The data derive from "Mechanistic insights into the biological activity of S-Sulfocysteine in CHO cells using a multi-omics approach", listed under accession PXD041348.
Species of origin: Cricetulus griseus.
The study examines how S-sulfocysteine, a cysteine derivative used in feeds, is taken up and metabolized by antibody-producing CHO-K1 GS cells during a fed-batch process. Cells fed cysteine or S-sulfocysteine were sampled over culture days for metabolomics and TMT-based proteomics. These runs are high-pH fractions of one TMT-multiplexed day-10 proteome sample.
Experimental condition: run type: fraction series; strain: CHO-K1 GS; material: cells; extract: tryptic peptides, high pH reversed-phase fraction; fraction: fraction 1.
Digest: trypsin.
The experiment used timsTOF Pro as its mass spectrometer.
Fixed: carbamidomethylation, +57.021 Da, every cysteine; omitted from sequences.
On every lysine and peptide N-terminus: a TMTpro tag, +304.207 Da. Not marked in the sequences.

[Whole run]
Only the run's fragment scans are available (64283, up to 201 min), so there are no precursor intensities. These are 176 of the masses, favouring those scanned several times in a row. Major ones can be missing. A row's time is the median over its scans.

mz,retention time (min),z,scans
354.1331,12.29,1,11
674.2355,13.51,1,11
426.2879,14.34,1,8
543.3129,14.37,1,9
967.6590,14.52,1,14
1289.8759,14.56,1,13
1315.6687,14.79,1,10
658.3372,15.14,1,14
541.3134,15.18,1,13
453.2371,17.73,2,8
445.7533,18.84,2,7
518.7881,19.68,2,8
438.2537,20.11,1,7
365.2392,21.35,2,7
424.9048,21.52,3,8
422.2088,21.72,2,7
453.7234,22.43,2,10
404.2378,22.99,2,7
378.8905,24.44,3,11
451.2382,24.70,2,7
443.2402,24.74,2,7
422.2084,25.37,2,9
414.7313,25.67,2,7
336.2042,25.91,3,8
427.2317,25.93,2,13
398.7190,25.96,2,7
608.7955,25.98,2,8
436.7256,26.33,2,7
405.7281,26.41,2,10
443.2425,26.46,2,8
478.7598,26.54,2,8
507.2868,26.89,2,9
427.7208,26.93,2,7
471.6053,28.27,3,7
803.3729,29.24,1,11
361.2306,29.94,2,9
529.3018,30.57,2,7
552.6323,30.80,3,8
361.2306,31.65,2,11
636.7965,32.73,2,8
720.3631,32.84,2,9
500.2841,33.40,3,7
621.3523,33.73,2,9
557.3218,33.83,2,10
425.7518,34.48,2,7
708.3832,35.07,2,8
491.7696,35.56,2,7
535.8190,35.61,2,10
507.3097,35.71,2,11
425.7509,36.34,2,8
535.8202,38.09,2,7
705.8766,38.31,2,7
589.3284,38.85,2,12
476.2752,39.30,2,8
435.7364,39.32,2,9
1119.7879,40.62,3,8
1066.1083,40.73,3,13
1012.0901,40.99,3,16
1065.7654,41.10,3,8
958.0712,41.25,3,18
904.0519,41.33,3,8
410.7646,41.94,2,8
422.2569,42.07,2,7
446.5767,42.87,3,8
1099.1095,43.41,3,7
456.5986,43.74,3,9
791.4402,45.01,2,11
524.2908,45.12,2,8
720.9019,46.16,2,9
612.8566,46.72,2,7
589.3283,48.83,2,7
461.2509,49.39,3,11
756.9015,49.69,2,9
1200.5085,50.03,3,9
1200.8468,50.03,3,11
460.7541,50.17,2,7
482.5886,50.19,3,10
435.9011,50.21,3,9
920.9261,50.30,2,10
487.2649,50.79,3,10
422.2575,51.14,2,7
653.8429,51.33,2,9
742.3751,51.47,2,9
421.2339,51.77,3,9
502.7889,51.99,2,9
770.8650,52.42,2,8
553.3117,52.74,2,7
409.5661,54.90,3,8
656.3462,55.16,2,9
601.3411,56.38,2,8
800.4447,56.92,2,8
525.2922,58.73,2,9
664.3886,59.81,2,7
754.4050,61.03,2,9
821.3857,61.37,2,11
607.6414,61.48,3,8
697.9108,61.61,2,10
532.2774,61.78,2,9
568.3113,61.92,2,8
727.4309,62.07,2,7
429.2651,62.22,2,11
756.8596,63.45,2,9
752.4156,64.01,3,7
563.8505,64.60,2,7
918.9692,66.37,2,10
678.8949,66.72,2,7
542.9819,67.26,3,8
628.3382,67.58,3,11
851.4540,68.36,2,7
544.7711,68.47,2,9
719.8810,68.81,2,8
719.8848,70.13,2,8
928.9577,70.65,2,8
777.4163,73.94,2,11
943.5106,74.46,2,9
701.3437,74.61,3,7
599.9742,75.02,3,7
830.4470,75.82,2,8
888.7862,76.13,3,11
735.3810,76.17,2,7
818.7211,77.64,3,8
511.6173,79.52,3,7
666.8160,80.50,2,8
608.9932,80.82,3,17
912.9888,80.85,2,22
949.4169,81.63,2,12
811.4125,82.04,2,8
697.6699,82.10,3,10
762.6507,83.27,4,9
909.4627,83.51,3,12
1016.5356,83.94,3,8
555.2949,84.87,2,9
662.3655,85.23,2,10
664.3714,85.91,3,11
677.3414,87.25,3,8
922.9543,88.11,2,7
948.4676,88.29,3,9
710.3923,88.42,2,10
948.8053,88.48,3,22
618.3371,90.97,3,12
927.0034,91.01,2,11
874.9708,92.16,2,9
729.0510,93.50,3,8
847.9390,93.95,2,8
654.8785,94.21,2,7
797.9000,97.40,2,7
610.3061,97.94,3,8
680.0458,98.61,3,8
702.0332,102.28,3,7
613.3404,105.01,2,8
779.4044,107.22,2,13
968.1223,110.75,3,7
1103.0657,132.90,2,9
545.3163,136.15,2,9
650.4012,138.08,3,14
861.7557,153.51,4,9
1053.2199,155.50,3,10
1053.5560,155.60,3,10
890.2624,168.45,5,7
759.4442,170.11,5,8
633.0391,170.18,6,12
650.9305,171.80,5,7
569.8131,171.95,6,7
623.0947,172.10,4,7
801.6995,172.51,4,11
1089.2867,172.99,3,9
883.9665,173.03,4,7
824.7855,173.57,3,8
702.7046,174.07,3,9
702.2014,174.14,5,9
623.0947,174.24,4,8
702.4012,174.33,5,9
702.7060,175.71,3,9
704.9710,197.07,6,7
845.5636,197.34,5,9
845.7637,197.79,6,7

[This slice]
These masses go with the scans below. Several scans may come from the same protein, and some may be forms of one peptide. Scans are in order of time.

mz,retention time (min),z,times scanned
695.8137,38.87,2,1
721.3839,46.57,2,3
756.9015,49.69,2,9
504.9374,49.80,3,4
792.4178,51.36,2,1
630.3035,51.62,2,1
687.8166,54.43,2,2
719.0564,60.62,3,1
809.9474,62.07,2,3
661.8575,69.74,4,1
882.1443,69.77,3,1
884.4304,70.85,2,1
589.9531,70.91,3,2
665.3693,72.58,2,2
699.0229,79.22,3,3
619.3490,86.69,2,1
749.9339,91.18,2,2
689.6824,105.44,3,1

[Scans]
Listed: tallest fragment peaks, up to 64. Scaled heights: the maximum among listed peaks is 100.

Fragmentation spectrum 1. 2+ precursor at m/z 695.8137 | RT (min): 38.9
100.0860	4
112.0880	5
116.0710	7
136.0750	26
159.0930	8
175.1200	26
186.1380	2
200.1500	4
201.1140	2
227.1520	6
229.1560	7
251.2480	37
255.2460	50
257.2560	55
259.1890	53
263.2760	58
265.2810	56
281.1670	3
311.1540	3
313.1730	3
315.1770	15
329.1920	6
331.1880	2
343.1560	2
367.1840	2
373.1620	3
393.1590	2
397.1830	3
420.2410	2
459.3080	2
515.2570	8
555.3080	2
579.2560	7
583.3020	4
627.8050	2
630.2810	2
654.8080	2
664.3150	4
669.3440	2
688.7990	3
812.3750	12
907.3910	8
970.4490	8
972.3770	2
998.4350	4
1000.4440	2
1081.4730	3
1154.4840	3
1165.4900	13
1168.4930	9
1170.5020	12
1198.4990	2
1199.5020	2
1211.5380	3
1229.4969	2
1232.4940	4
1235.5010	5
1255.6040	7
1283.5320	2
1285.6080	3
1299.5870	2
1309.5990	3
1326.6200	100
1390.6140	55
Rank 1: DYNDADM(ox)AR
Confidence in the match: 90%
Annotation: 175.1200 -> y1, 579.2560 -> y5, 420.2410 -> b1, 583.3020 -> b2, 812.3750 -> b4, 998.4350 -> b6, 329.1920 -> y3-CH4SO, 515.2570 -> y5-CH4SO, 630.2810 -> y6-CH4SO, 907.3910 -> y8-CH4SO, 1081.4730 -> b7-CH4SO, 1198.4990 -> b8-H2O, 555.3080 -> a2, 669.3440 -> a3, 970.4490 -> a6, 1390.6140 -> parent, 112.0880 -> imm R-NH3, 136.0750 -> imm Y, 1199.5020 -> b8-H2O+i

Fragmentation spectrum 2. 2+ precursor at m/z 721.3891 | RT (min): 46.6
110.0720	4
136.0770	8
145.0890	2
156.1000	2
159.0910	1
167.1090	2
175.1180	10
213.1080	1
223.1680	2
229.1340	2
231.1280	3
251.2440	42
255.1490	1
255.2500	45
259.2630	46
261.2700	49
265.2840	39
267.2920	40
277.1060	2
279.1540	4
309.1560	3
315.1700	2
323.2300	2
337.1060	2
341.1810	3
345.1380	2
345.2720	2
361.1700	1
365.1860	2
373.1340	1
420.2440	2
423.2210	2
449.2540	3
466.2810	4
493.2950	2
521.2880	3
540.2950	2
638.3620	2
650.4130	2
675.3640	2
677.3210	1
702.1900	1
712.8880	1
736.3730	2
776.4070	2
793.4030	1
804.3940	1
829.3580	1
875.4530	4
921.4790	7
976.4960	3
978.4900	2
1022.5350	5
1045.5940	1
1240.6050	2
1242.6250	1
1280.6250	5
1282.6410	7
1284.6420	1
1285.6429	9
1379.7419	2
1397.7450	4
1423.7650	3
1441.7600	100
Rank 1: DTPGEATPPPR
Confidence in the match: 65%
Annotation: 175.1180 -> y1, 466.2810 -> y4, 638.3620 -> y6, 921.4790 -> y9, 1022.5350 -> y10, 420.2440 -> b1, 521.2880 -> b2, 675.3640 -> b4, 804.3940 -> b5, 875.4530 -> b6, 976.4960 -> b7, 255.1490 -> y2-NH3, 449.2540 -> y4-NH3, 493.2950 -> a2, 776.4070 -> a5, 1441.7600 -> parent

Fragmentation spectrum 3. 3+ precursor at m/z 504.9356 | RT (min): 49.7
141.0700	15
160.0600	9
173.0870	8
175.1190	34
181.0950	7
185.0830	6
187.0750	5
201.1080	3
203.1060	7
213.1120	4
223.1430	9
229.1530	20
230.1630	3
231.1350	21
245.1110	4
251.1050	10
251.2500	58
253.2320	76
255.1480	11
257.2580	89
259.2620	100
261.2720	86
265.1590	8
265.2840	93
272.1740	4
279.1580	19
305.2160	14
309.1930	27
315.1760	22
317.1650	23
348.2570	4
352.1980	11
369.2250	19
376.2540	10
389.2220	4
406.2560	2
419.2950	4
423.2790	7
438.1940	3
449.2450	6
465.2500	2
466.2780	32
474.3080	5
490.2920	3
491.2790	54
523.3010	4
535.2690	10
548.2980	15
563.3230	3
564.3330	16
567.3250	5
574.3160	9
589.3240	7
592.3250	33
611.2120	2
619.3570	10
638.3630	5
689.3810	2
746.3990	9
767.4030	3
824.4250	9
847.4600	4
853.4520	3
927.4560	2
Rank 1: ADTPGEATPPPR
Confidence in the match: 99%
Annotation: 175.1190 -> y1, 272.1740 -> y2, 369.2250 -> y3, 466.2780 -> y4, 567.3250 -> y5, 638.3630 -> y6, 767.4030 -> y7, 824.4250 -> y8, 376.2540 -> b1, 491.2790 -> b2, 592.3250 -> b3, 689.3810 -> b4, 746.3990 -> b5, 255.1480 -> y2-NH3, 352.1980 -> y3-NH3, 449.2450 -> y4-NH3, 574.3160 -> b3-H2O, 348.2570 -> a1, 564.3330 -> a3, 305.2160 -> whole tag

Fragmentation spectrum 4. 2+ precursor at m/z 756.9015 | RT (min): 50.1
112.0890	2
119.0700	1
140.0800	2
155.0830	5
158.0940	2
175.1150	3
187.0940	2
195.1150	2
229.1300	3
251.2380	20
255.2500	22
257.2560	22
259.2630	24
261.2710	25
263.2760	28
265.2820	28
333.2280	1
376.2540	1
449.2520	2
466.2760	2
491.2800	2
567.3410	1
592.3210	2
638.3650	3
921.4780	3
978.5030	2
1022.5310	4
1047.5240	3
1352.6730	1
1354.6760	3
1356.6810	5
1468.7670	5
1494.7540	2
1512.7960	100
Same neutral mass as scan 3, in a different charge state and at about the same time. Shared peaks include that scan's b1, b2, b3, y4 and y6.
Rank 1: ADTPGEATPPPR
Confidence in the match: 90%
Annotation: 466.2760 -> y4, 638.3650 -> y6, 921.4780 -> y9, 1022.5310 -> y10, 376.2540 -> b1, 491.2800 -> b2, 592.3210 -> b3, 1047.5240 -> b8, 158.0940 -> y1-NH3, 449.2520 -> y4-NH3, 1512.7960 -> parent

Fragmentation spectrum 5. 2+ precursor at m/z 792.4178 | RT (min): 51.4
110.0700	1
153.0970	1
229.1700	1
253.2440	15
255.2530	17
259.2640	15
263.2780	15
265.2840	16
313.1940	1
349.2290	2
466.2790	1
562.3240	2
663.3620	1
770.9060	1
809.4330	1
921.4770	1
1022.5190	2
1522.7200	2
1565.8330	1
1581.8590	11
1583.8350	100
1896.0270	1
Against scan 4, the neutral mass is about 71.03 Da heavier. The peaks in common include that scan's y4, y9 and y10. Moved by the same mass: that scan's b2 to 562.3240 (b3 here), b3 to 663.3620 (b4 here).
Rank 1: AADTPGEATPPPR
Confidence in the match: 85%
Annotation: 466.2790 -> y4, 921.4770 -> y9, 1022.5190 -> y10, 562.3240 -> b3, 663.3620 -> b4, 1583.8350 -> parent

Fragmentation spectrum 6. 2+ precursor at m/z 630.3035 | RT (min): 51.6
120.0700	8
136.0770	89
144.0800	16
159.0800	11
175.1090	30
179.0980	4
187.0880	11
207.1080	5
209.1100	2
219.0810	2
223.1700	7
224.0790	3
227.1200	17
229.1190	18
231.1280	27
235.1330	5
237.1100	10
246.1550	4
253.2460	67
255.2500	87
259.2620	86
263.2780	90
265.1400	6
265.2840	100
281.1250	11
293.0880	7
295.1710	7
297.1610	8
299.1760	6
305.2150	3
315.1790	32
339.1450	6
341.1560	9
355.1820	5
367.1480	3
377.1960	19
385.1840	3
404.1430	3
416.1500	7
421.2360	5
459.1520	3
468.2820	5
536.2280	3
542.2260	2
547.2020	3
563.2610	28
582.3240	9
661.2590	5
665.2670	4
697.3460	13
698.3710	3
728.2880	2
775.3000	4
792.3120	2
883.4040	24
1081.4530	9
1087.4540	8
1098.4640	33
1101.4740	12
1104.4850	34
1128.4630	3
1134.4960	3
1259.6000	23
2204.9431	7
Rank 1: YNDADMAR
Confidence in the match: 45%
Annotation: 246.1550 -> y2, 377.1960 -> y3, 563.2610 -> y5, 468.2820 -> b1, 582.3240 -> b2, 697.3460 -> b3, 883.4040 -> b5, 661.2590 -> y6-NH3, 775.3000 -> y7-NH3, 1259.6000 -> parent, 136.0770 -> imm Y, 305.2150 -> whole tag

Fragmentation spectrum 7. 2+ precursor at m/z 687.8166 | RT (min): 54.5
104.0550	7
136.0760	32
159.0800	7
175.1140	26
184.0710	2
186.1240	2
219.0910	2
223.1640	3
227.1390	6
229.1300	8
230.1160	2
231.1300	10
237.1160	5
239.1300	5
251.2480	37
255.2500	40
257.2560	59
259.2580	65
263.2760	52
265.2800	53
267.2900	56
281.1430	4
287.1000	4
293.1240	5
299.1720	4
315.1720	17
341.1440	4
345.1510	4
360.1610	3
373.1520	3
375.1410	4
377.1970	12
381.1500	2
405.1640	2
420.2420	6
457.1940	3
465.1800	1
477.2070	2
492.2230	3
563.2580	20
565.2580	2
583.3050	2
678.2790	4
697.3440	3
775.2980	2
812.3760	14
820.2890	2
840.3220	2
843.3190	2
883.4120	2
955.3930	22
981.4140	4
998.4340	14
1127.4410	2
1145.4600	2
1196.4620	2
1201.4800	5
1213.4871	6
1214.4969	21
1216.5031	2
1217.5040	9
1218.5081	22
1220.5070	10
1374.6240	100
Compared with scan 1, the neutral mass is about 15.99 Da lighter. The peaks in common include that scan's b1, b2, b4 and b6. Shifted by that mass: scan 1's y5 to 563.2580.
Rank 1: DYNDADMAR
Confidence in the match: 99%
Annotation: 377.1970 -> y3, 492.2230 -> y4, 563.2580 -> y5, 678.2790 -> y6, 955.3930 -> y8, 420.2420 -> b1, 583.3050 -> b2, 697.3440 -> b3, 812.3760 -> b4, 883.4120 -> b5, 998.4340 -> b6, 229.1300 -> y2-NH3, 775.2980 -> y7-NH3, 981.4140 -> b6-NH3, 1374.6240 -> parent, 104.0550 -> imm M, 136.0760 -> imm Y

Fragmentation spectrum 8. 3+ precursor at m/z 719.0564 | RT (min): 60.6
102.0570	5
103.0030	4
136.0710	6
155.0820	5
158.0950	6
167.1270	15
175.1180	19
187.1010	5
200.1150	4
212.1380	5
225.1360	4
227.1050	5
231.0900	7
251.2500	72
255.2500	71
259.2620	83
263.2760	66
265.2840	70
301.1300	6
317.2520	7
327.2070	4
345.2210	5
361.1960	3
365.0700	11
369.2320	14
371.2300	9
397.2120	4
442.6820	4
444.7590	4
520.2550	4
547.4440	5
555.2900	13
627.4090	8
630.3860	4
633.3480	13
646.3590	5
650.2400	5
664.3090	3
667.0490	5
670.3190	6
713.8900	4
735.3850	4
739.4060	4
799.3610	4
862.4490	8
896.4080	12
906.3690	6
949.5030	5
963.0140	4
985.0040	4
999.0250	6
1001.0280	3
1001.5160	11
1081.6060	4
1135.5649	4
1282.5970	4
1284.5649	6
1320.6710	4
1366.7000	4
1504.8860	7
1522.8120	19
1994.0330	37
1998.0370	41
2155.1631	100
Rank 1: QAEPPKPEDGEPPR
Confidence in the match: 90%
Annotation: 175.1180 -> y1, 555.2900 -> y5, 670.3190 -> y6, 799.3610 -> y7, 896.4080 -> y8, 1522.8120 -> y11, 633.3480 -> b3, 630.3860 -> b6^2, 158.0950 -> y1-NH3, 2155.1631 -> parent

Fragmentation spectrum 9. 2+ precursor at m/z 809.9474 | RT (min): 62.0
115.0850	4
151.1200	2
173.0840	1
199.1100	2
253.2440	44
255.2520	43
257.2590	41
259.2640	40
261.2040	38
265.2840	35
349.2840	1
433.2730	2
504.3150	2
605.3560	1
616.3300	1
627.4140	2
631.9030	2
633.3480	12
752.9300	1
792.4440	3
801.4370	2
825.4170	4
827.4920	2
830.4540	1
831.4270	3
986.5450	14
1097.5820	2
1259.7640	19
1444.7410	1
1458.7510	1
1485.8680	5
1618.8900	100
Rank 1: QAEPPKPED
Confidence in the match: 90%
Annotation: 792.4440 -> y4, 986.5450 -> y6, 433.2730 -> b1, 504.3150 -> b2, 633.3480 -> b3, 1259.7640 -> b6, 1485.8680 -> b8, 1097.5820 -> y7-H2O, 616.3300 -> b3-NH3, 605.3560 -> a3, 801.4370 -> parent-NH3^2, 1618.8900 -> parent

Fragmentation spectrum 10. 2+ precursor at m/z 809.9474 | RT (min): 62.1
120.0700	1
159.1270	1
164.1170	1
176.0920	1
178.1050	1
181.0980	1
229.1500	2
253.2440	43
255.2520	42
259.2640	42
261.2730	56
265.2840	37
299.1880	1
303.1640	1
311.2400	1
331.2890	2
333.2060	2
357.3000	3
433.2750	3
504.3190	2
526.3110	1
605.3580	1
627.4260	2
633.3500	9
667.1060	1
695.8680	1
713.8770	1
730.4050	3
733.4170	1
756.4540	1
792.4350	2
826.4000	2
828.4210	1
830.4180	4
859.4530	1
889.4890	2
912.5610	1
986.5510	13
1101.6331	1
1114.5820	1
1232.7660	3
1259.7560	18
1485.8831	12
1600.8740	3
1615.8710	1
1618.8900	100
The same precursor as scan 9 and at about the same time. Recurring here: that scan's b1, b2, b3, b6, b8, y4 and y6.
Rank 1: QAEPPKPED
Confidence in the match: 99%
Annotation: 792.4350 -> y4, 889.4890 -> y5, 986.5510 -> y6, 433.2750 -> b1, 504.3190 -> b2, 633.3500 -> b3, 730.4050 -> b4, 1259.7560 -> b6, 1485.8831 -> b8, 605.3580 -> a3, 1618.8900 -> parent

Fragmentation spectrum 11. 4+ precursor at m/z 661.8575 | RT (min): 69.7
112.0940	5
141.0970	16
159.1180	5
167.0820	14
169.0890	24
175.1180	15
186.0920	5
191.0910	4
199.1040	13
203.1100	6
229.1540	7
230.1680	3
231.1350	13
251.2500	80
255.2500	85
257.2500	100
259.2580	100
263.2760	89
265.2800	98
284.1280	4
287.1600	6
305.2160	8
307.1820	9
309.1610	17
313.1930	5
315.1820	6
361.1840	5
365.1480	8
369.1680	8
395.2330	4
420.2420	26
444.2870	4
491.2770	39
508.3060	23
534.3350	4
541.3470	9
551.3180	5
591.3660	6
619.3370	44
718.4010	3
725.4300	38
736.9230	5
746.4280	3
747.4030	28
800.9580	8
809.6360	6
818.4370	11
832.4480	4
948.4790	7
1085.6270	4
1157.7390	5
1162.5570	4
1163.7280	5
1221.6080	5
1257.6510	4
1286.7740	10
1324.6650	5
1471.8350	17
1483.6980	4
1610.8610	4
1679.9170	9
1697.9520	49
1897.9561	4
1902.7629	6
Rank 1: DAQQAEPEGQEKPSPAVVR
Confidence in the match: 99%
Annotation: 175.1180 -> y1, 444.2870 -> y4, 541.3470 -> y5, 725.4300 -> y7, 1157.7390 -> y8, 1286.7740 -> y9, 1471.8350 -> y11, 800.9580 -> y12^2, 1697.9520 -> y13, 420.2420 -> b1, 491.2770 -> b2, 619.3370 -> b3, 747.4030 -> b4, 818.4370 -> b5, 1679.9170 -> y13-H2O, 551.3180 -> PSPAVV internal, 305.2160 -> whole tag

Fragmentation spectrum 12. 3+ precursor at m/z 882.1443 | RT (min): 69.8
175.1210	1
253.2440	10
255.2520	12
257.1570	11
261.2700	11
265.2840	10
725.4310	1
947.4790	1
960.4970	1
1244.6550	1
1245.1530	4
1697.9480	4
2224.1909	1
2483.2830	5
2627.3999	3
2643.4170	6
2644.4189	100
The same neutral mass as scan 11, in a different charge state and at about the same time. Recurring here: that scan's y1, y7 and y13.
Rank 1: DAQQAEPEGQEKPSPAVVR
Confidence in the match: 60%
Annotation: 175.1210 -> y1, 725.4310 -> y7, 1697.9480 -> y13, 947.4790 -> b6, 960.4970 -> b12^2, 257.1570 -> y2-NH3, 2644.4189 -> parent

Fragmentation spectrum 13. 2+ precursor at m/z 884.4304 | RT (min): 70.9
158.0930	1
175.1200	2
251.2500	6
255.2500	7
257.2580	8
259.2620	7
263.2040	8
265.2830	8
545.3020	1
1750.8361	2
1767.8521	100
Rank 1: ALENCSEDLQER
Confidence in the match: 60%
Annotation: 175.1200 -> y1, 545.3020 -> y4, 158.0930 -> y1-NH3, 1767.8521 -> parent

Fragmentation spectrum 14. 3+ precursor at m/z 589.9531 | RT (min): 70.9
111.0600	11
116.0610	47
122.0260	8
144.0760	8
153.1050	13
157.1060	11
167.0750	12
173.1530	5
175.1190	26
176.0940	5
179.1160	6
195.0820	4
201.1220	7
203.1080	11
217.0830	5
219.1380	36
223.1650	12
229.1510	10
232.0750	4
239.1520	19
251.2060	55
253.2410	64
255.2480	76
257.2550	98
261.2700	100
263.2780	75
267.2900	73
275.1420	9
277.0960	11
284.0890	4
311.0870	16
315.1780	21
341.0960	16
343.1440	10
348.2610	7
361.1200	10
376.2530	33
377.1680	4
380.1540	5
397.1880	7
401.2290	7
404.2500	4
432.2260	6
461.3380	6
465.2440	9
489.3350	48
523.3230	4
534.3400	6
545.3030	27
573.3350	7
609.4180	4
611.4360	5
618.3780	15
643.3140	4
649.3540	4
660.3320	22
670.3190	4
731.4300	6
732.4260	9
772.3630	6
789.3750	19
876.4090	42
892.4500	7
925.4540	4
Rank 1: ALENCSEDLQER
Confidence in the match: 99%
Annotation: 175.1190 -> y1, 432.2260 -> y3, 545.3030 -> y4, 660.3320 -> y5, 789.3750 -> y6, 876.4090 -> y7, 376.2530 -> b1, 489.3350 -> b2, 618.3780 -> b3, 732.4260 -> b4, 892.4500 -> b5, 643.3140 -> y5-NH3, 348.2610 -> a1, 461.3380 -> a2

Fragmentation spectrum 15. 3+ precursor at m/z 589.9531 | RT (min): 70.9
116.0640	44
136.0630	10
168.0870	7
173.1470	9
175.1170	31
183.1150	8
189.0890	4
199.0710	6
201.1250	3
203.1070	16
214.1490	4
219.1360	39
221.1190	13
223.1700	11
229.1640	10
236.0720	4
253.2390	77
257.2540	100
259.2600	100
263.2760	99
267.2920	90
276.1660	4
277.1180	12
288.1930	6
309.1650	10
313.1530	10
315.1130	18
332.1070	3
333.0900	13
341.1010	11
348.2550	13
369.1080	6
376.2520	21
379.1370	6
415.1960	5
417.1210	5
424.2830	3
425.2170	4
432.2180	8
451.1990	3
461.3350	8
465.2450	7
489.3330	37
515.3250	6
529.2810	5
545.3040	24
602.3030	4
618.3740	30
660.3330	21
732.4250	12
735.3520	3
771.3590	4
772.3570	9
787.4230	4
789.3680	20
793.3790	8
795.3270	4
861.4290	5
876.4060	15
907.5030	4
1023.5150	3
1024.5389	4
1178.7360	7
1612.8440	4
Same precursor as scan 14 and at about the same time. Recurring here: scan 14's b3, b4, y1, y3, y4, y5, y6 and y7.
Rank 1: ALENCSEDLQER
Confidence in the match: 99%
Annotation: 175.1170 -> y1, 432.2180 -> y3, 545.3040 -> y4, 660.3330 -> y5, 789.3680 -> y6, 876.4060 -> y7, 376.2520 -> b1, 489.3330 -> b2, 618.3740 -> b3, 732.4250 -> b4, 415.1960 -> y3-NH3, 771.3590 -> y6-H2O, 772.3570 -> y6-NH3, 348.2550 -> a1, 461.3350 -> a2, 332.1070 -> SED internal

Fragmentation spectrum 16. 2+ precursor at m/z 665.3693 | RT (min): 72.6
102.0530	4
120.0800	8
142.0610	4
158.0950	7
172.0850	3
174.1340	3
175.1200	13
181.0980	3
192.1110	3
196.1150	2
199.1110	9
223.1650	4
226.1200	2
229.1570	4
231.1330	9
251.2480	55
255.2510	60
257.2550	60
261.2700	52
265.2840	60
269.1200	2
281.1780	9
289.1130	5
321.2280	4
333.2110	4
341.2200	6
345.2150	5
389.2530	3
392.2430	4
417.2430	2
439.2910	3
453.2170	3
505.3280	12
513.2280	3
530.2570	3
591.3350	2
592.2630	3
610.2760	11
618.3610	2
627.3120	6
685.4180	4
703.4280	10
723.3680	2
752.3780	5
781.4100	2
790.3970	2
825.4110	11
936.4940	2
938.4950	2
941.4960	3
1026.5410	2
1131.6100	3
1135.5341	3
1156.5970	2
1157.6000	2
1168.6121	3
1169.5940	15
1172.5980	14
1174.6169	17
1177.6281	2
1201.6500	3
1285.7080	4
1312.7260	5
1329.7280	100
Rank 1: SLPTPPEER
Confidence in the match: 90%
Annotation: 175.1200 -> y1, 530.2570 -> y4, 627.3120 -> y5, 825.4110 -> y7, 938.4950 -> y8, 392.2430 -> b1, 505.3280 -> b2, 703.4280 -> b4, 158.0950 -> y1-NH3, 513.2280 -> y4-NH3, 610.2760 -> y5-NH3, 685.4180 -> b4-H2O, 1329.7280 -> parent

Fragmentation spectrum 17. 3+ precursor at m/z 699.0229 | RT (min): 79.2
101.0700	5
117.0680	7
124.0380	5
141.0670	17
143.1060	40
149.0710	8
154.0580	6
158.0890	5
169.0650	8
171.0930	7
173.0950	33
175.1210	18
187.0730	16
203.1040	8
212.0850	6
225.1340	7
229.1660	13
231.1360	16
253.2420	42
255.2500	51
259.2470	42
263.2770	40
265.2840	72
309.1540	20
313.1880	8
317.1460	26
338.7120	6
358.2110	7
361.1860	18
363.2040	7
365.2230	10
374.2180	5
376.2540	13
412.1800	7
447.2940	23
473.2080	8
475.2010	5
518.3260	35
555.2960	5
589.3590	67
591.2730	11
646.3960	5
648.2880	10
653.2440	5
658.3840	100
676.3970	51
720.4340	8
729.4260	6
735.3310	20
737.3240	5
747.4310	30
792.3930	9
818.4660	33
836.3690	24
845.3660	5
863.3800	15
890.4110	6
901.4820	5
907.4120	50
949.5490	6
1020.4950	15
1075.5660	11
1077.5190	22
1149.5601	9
Rank 1: AAAASAAEAGIATSGTEGER
Confidence in the match: 99%
Annotation: 175.1210 -> y1, 361.1860 -> y3, 591.2730 -> y5, 648.2880 -> y6, 735.3310 -> y7, 836.3690 -> y8, 907.4120 -> y9, 1020.4950 -> y10, 1077.5190 -> y11, 376.2540 -> b1, 447.2940 -> b2, 518.3260 -> b3, 589.3590 -> b4, 676.3970 -> b5, 747.4310 -> b6, 818.4660 -> b7, 1075.5660 -> b10, 473.2080 -> y4-NH3, 658.3840 -> b5-H2O, 729.4260 -> b6-H2O, 187.0730 -> EG internal, 313.1880 -> AGIA internal, 317.1460 -> ATSG internal

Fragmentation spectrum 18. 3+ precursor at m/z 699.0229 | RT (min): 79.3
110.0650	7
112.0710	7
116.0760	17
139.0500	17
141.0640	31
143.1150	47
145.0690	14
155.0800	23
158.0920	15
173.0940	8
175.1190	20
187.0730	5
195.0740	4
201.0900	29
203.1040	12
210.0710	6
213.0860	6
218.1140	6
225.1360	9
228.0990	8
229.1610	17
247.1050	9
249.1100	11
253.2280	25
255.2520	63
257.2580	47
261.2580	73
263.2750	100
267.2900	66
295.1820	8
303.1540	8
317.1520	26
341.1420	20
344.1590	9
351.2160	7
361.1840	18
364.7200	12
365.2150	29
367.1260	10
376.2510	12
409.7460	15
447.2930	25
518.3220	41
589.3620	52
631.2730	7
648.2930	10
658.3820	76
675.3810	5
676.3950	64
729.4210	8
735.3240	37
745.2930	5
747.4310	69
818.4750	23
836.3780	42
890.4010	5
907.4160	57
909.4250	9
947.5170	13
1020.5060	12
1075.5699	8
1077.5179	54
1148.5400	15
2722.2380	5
The same precursor as scan 17 and at about the same time. The peaks in common include scan 17's y1, y3, y6, y7, y8, y9, y10 and y11.
Rank 1: AAAASAAEAGIATSGTEGER
Confidence in the match: 99%
Annotation: 175.1190 -> y1, 361.1840 -> y3, 648.2930 -> y6, 735.3240 -> y7, 836.3780 -> y8, 907.4160 -> y9, 1020.5060 -> y10, 1077.5179 -> y11, 1148.5400 -> y12, 376.2510 -> b1, 447.2930 -> b2, 518.3220 -> b3, 589.3620 -> b4, 676.3950 -> b5, 747.4310 -> b6, 818.4750 -> b7, 947.5170 -> b8, 1075.5699 -> b10, 158.0920 -> y1-NH3, 344.1590 -> y3-NH3, 631.2730 -> y6-NH3, 890.4010 -> y9-NH3, 658.3820 -> b5-H2O, 729.4210 -> b6-H2O, 155.0800 -> AT-H2O internal, 173.0940 -> AT internal, 187.0730 -> EG internal

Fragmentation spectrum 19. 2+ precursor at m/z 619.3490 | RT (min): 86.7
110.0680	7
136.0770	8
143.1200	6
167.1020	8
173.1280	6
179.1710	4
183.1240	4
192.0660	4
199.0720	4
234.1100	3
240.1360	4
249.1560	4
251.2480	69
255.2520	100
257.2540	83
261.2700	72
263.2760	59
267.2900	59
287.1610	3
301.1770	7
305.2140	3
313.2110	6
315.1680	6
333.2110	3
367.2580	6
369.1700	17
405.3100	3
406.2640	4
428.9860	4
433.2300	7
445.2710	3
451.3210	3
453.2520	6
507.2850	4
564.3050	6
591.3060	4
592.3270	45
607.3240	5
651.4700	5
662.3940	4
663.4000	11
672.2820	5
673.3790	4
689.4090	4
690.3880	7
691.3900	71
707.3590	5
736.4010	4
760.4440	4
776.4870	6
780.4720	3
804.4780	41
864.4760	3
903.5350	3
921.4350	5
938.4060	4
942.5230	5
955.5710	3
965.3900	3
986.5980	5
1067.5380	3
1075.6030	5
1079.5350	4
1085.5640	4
Rank 1: TGEVLVTTN
Confidence in the match: 98%
Annotation: 234.1100 -> y2, 406.2640 -> b1, 592.3270 -> b3, 691.3900 -> b4, 804.4780 -> b5, 903.5350 -> b6, 445.2710 -> b2-H2O, 673.3790 -> b4-H2O, 986.5980 -> b7-H2O, 663.4000 -> a4, 776.4870 -> a5, 305.2140 -> whole tag

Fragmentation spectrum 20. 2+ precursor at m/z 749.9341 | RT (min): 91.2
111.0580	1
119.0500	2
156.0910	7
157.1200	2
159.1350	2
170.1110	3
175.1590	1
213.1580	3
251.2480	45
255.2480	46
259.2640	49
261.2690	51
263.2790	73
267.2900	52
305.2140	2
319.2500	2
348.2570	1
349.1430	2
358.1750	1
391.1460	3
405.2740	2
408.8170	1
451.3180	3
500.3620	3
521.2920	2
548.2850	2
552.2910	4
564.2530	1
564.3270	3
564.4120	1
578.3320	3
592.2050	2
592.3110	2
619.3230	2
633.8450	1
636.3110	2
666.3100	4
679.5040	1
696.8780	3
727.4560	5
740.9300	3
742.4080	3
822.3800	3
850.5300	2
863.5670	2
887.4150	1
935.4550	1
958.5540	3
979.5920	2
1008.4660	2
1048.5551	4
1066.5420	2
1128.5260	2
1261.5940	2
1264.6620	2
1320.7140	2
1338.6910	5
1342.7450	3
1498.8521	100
Rank 1: DTDDALLK
Confidence in the match: 90%
Annotation: 451.3180 -> y1, 564.4120 -> y2, 863.5670 -> y5, 521.2920 -> b2, 636.3110 -> b3, 822.3800 -> b5, 935.4550 -> b6, 1048.5551 -> b7, 740.9300 -> parent-H2O^2, 305.2140 -> whole tag

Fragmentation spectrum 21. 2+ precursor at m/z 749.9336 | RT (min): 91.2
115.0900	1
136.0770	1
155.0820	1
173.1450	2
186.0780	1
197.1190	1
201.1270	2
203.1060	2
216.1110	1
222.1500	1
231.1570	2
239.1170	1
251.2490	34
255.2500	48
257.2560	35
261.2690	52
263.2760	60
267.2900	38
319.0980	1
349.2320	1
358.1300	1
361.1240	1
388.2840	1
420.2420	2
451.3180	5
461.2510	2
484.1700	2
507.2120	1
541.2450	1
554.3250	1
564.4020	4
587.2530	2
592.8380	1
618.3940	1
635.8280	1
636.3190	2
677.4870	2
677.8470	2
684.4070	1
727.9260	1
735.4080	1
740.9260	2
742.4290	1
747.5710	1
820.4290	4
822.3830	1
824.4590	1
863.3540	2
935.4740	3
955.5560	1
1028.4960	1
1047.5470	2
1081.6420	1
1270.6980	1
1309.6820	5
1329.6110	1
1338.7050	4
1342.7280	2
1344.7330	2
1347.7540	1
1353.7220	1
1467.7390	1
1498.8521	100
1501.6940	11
The same precursor as scan 20 and at about the same time. The peaks in common include scan 20's b3, b5, b6, y1 and y2.
Rank 1: DTDDALLK
Confidence in the match: 90%
Annotation: 451.3180 -> y1, 564.4020 -> y2, 677.4870 -> y3, 420.2420 -> b1, 636.3190 -> b3, 822.3830 -> b5, 935.4740 -> b6, 740.9260 -> parent-H2O^2

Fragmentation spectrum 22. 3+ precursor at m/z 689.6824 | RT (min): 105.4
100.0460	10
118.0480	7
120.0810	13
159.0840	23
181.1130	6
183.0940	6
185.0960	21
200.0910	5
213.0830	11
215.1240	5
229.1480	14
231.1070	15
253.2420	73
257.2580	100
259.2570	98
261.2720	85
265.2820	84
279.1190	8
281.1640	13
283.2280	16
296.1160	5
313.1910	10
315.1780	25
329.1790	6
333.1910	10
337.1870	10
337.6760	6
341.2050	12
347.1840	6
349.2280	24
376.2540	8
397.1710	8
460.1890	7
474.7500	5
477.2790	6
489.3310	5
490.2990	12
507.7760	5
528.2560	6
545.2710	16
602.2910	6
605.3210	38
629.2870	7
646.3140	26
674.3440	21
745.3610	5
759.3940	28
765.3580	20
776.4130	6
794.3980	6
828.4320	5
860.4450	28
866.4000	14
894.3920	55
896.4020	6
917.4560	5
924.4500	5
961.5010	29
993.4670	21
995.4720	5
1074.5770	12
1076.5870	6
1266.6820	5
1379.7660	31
Rank 1: ANDCEVLTTLTPDTGR
Confidence in the match: 99%
Annotation: 333.1910 -> y3, 545.2710 -> y5, 646.3140 -> y6, 759.3940 -> y7, 860.4450 -> y8, 961.5010 -> y9, 1074.5770 -> y10, 376.2540 -> b1, 490.2990 -> b2, 605.3210 -> b3, 765.3580 -> b4, 894.3920 -> b5, 993.4670 -> b6, 315.1780 -> y3-H2O, 629.2870 -> y6-NH3, 866.4000 -> a5

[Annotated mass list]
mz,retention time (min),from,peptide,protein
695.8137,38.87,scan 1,DYNDADM(ox)AR,Mesd
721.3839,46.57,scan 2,DTPGEATPPPR (uncertain),"Mesd, if the peptide is right"
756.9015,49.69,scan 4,ADTPGEATPPPR,Mesd
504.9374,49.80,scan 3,ADTPGEATPPPR,Mesd
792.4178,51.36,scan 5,AADTPGEATPPPR,Mesd
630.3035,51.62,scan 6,YNDADMAR (only a guess),"Mesd, if the peptide is right"
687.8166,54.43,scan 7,DYNDADMAR,Mesd
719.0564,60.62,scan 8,QAEPPKPEDGEPPR,Prrc2c
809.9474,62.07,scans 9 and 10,QAEPPKPED,Prrc2c
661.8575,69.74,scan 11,DAQQAEPEGQEKPSPAVVR,Prrc2c
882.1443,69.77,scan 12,DAQQAEPEGQEKPSPAVVR (uncertain),"Prrc2c, if the peptide is right"
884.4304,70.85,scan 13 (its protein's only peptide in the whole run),ALENCSEDLQER (uncertain),"Carbonyl reductase (NADPH) (A0A061I2B6), if the peptide is right (rests on one peptide)"
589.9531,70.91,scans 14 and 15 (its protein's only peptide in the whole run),ALENCSEDLQER,Carbonyl reductase (NADPH) (A0A061I2B6) (rests on one peptide)
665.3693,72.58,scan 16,SLPTPPEER,Prrc2c
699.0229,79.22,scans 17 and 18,AAAASAAEAGIATSGTEGER,26S proteasome non-ATPase regulatory subunit 4 (A0A2Z6LPQ5)
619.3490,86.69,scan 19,TGEVLVTTN,Prrc2c
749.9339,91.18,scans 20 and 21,DTDDALLK,26S proteasome non-ATPase regulatory subunit 4 (A0A2Z6LPQ5)
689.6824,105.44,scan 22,ANDCEVLTTLTPDTGR,26S proteasome non-ATPase regulatory subunit 4 (A0A2Z6LPQ5)

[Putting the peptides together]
- Scans 1, 3, 4, 5 and 7: 3 peptides of LRP chaperone MESD (Mesd, G3I9P1). These scans cover residues 29-41 and 49-57 of its 226 residues. Scans 2 and 6 may belong here too.
- Scans 8, 9, 10, 11, 16 and 19: 5 peptides of Protein PRRC2C isoform X2 (Prrc2c, A0A9J7JSD1). These scans cover residues 890-898, 1362-1375, 1432-1440 and 2100-2118 of its 2870 residues. Scan 12 may belong here too.
- Scans 17, 18, 20, 21 and 22: 3 peptides of 26S proteasome non-ATPase regulatory subunit 4 (H671_1g1430, A0A2Z6LPQ5). These scans cover residues 629-644 and 812-839 of its 954 residues.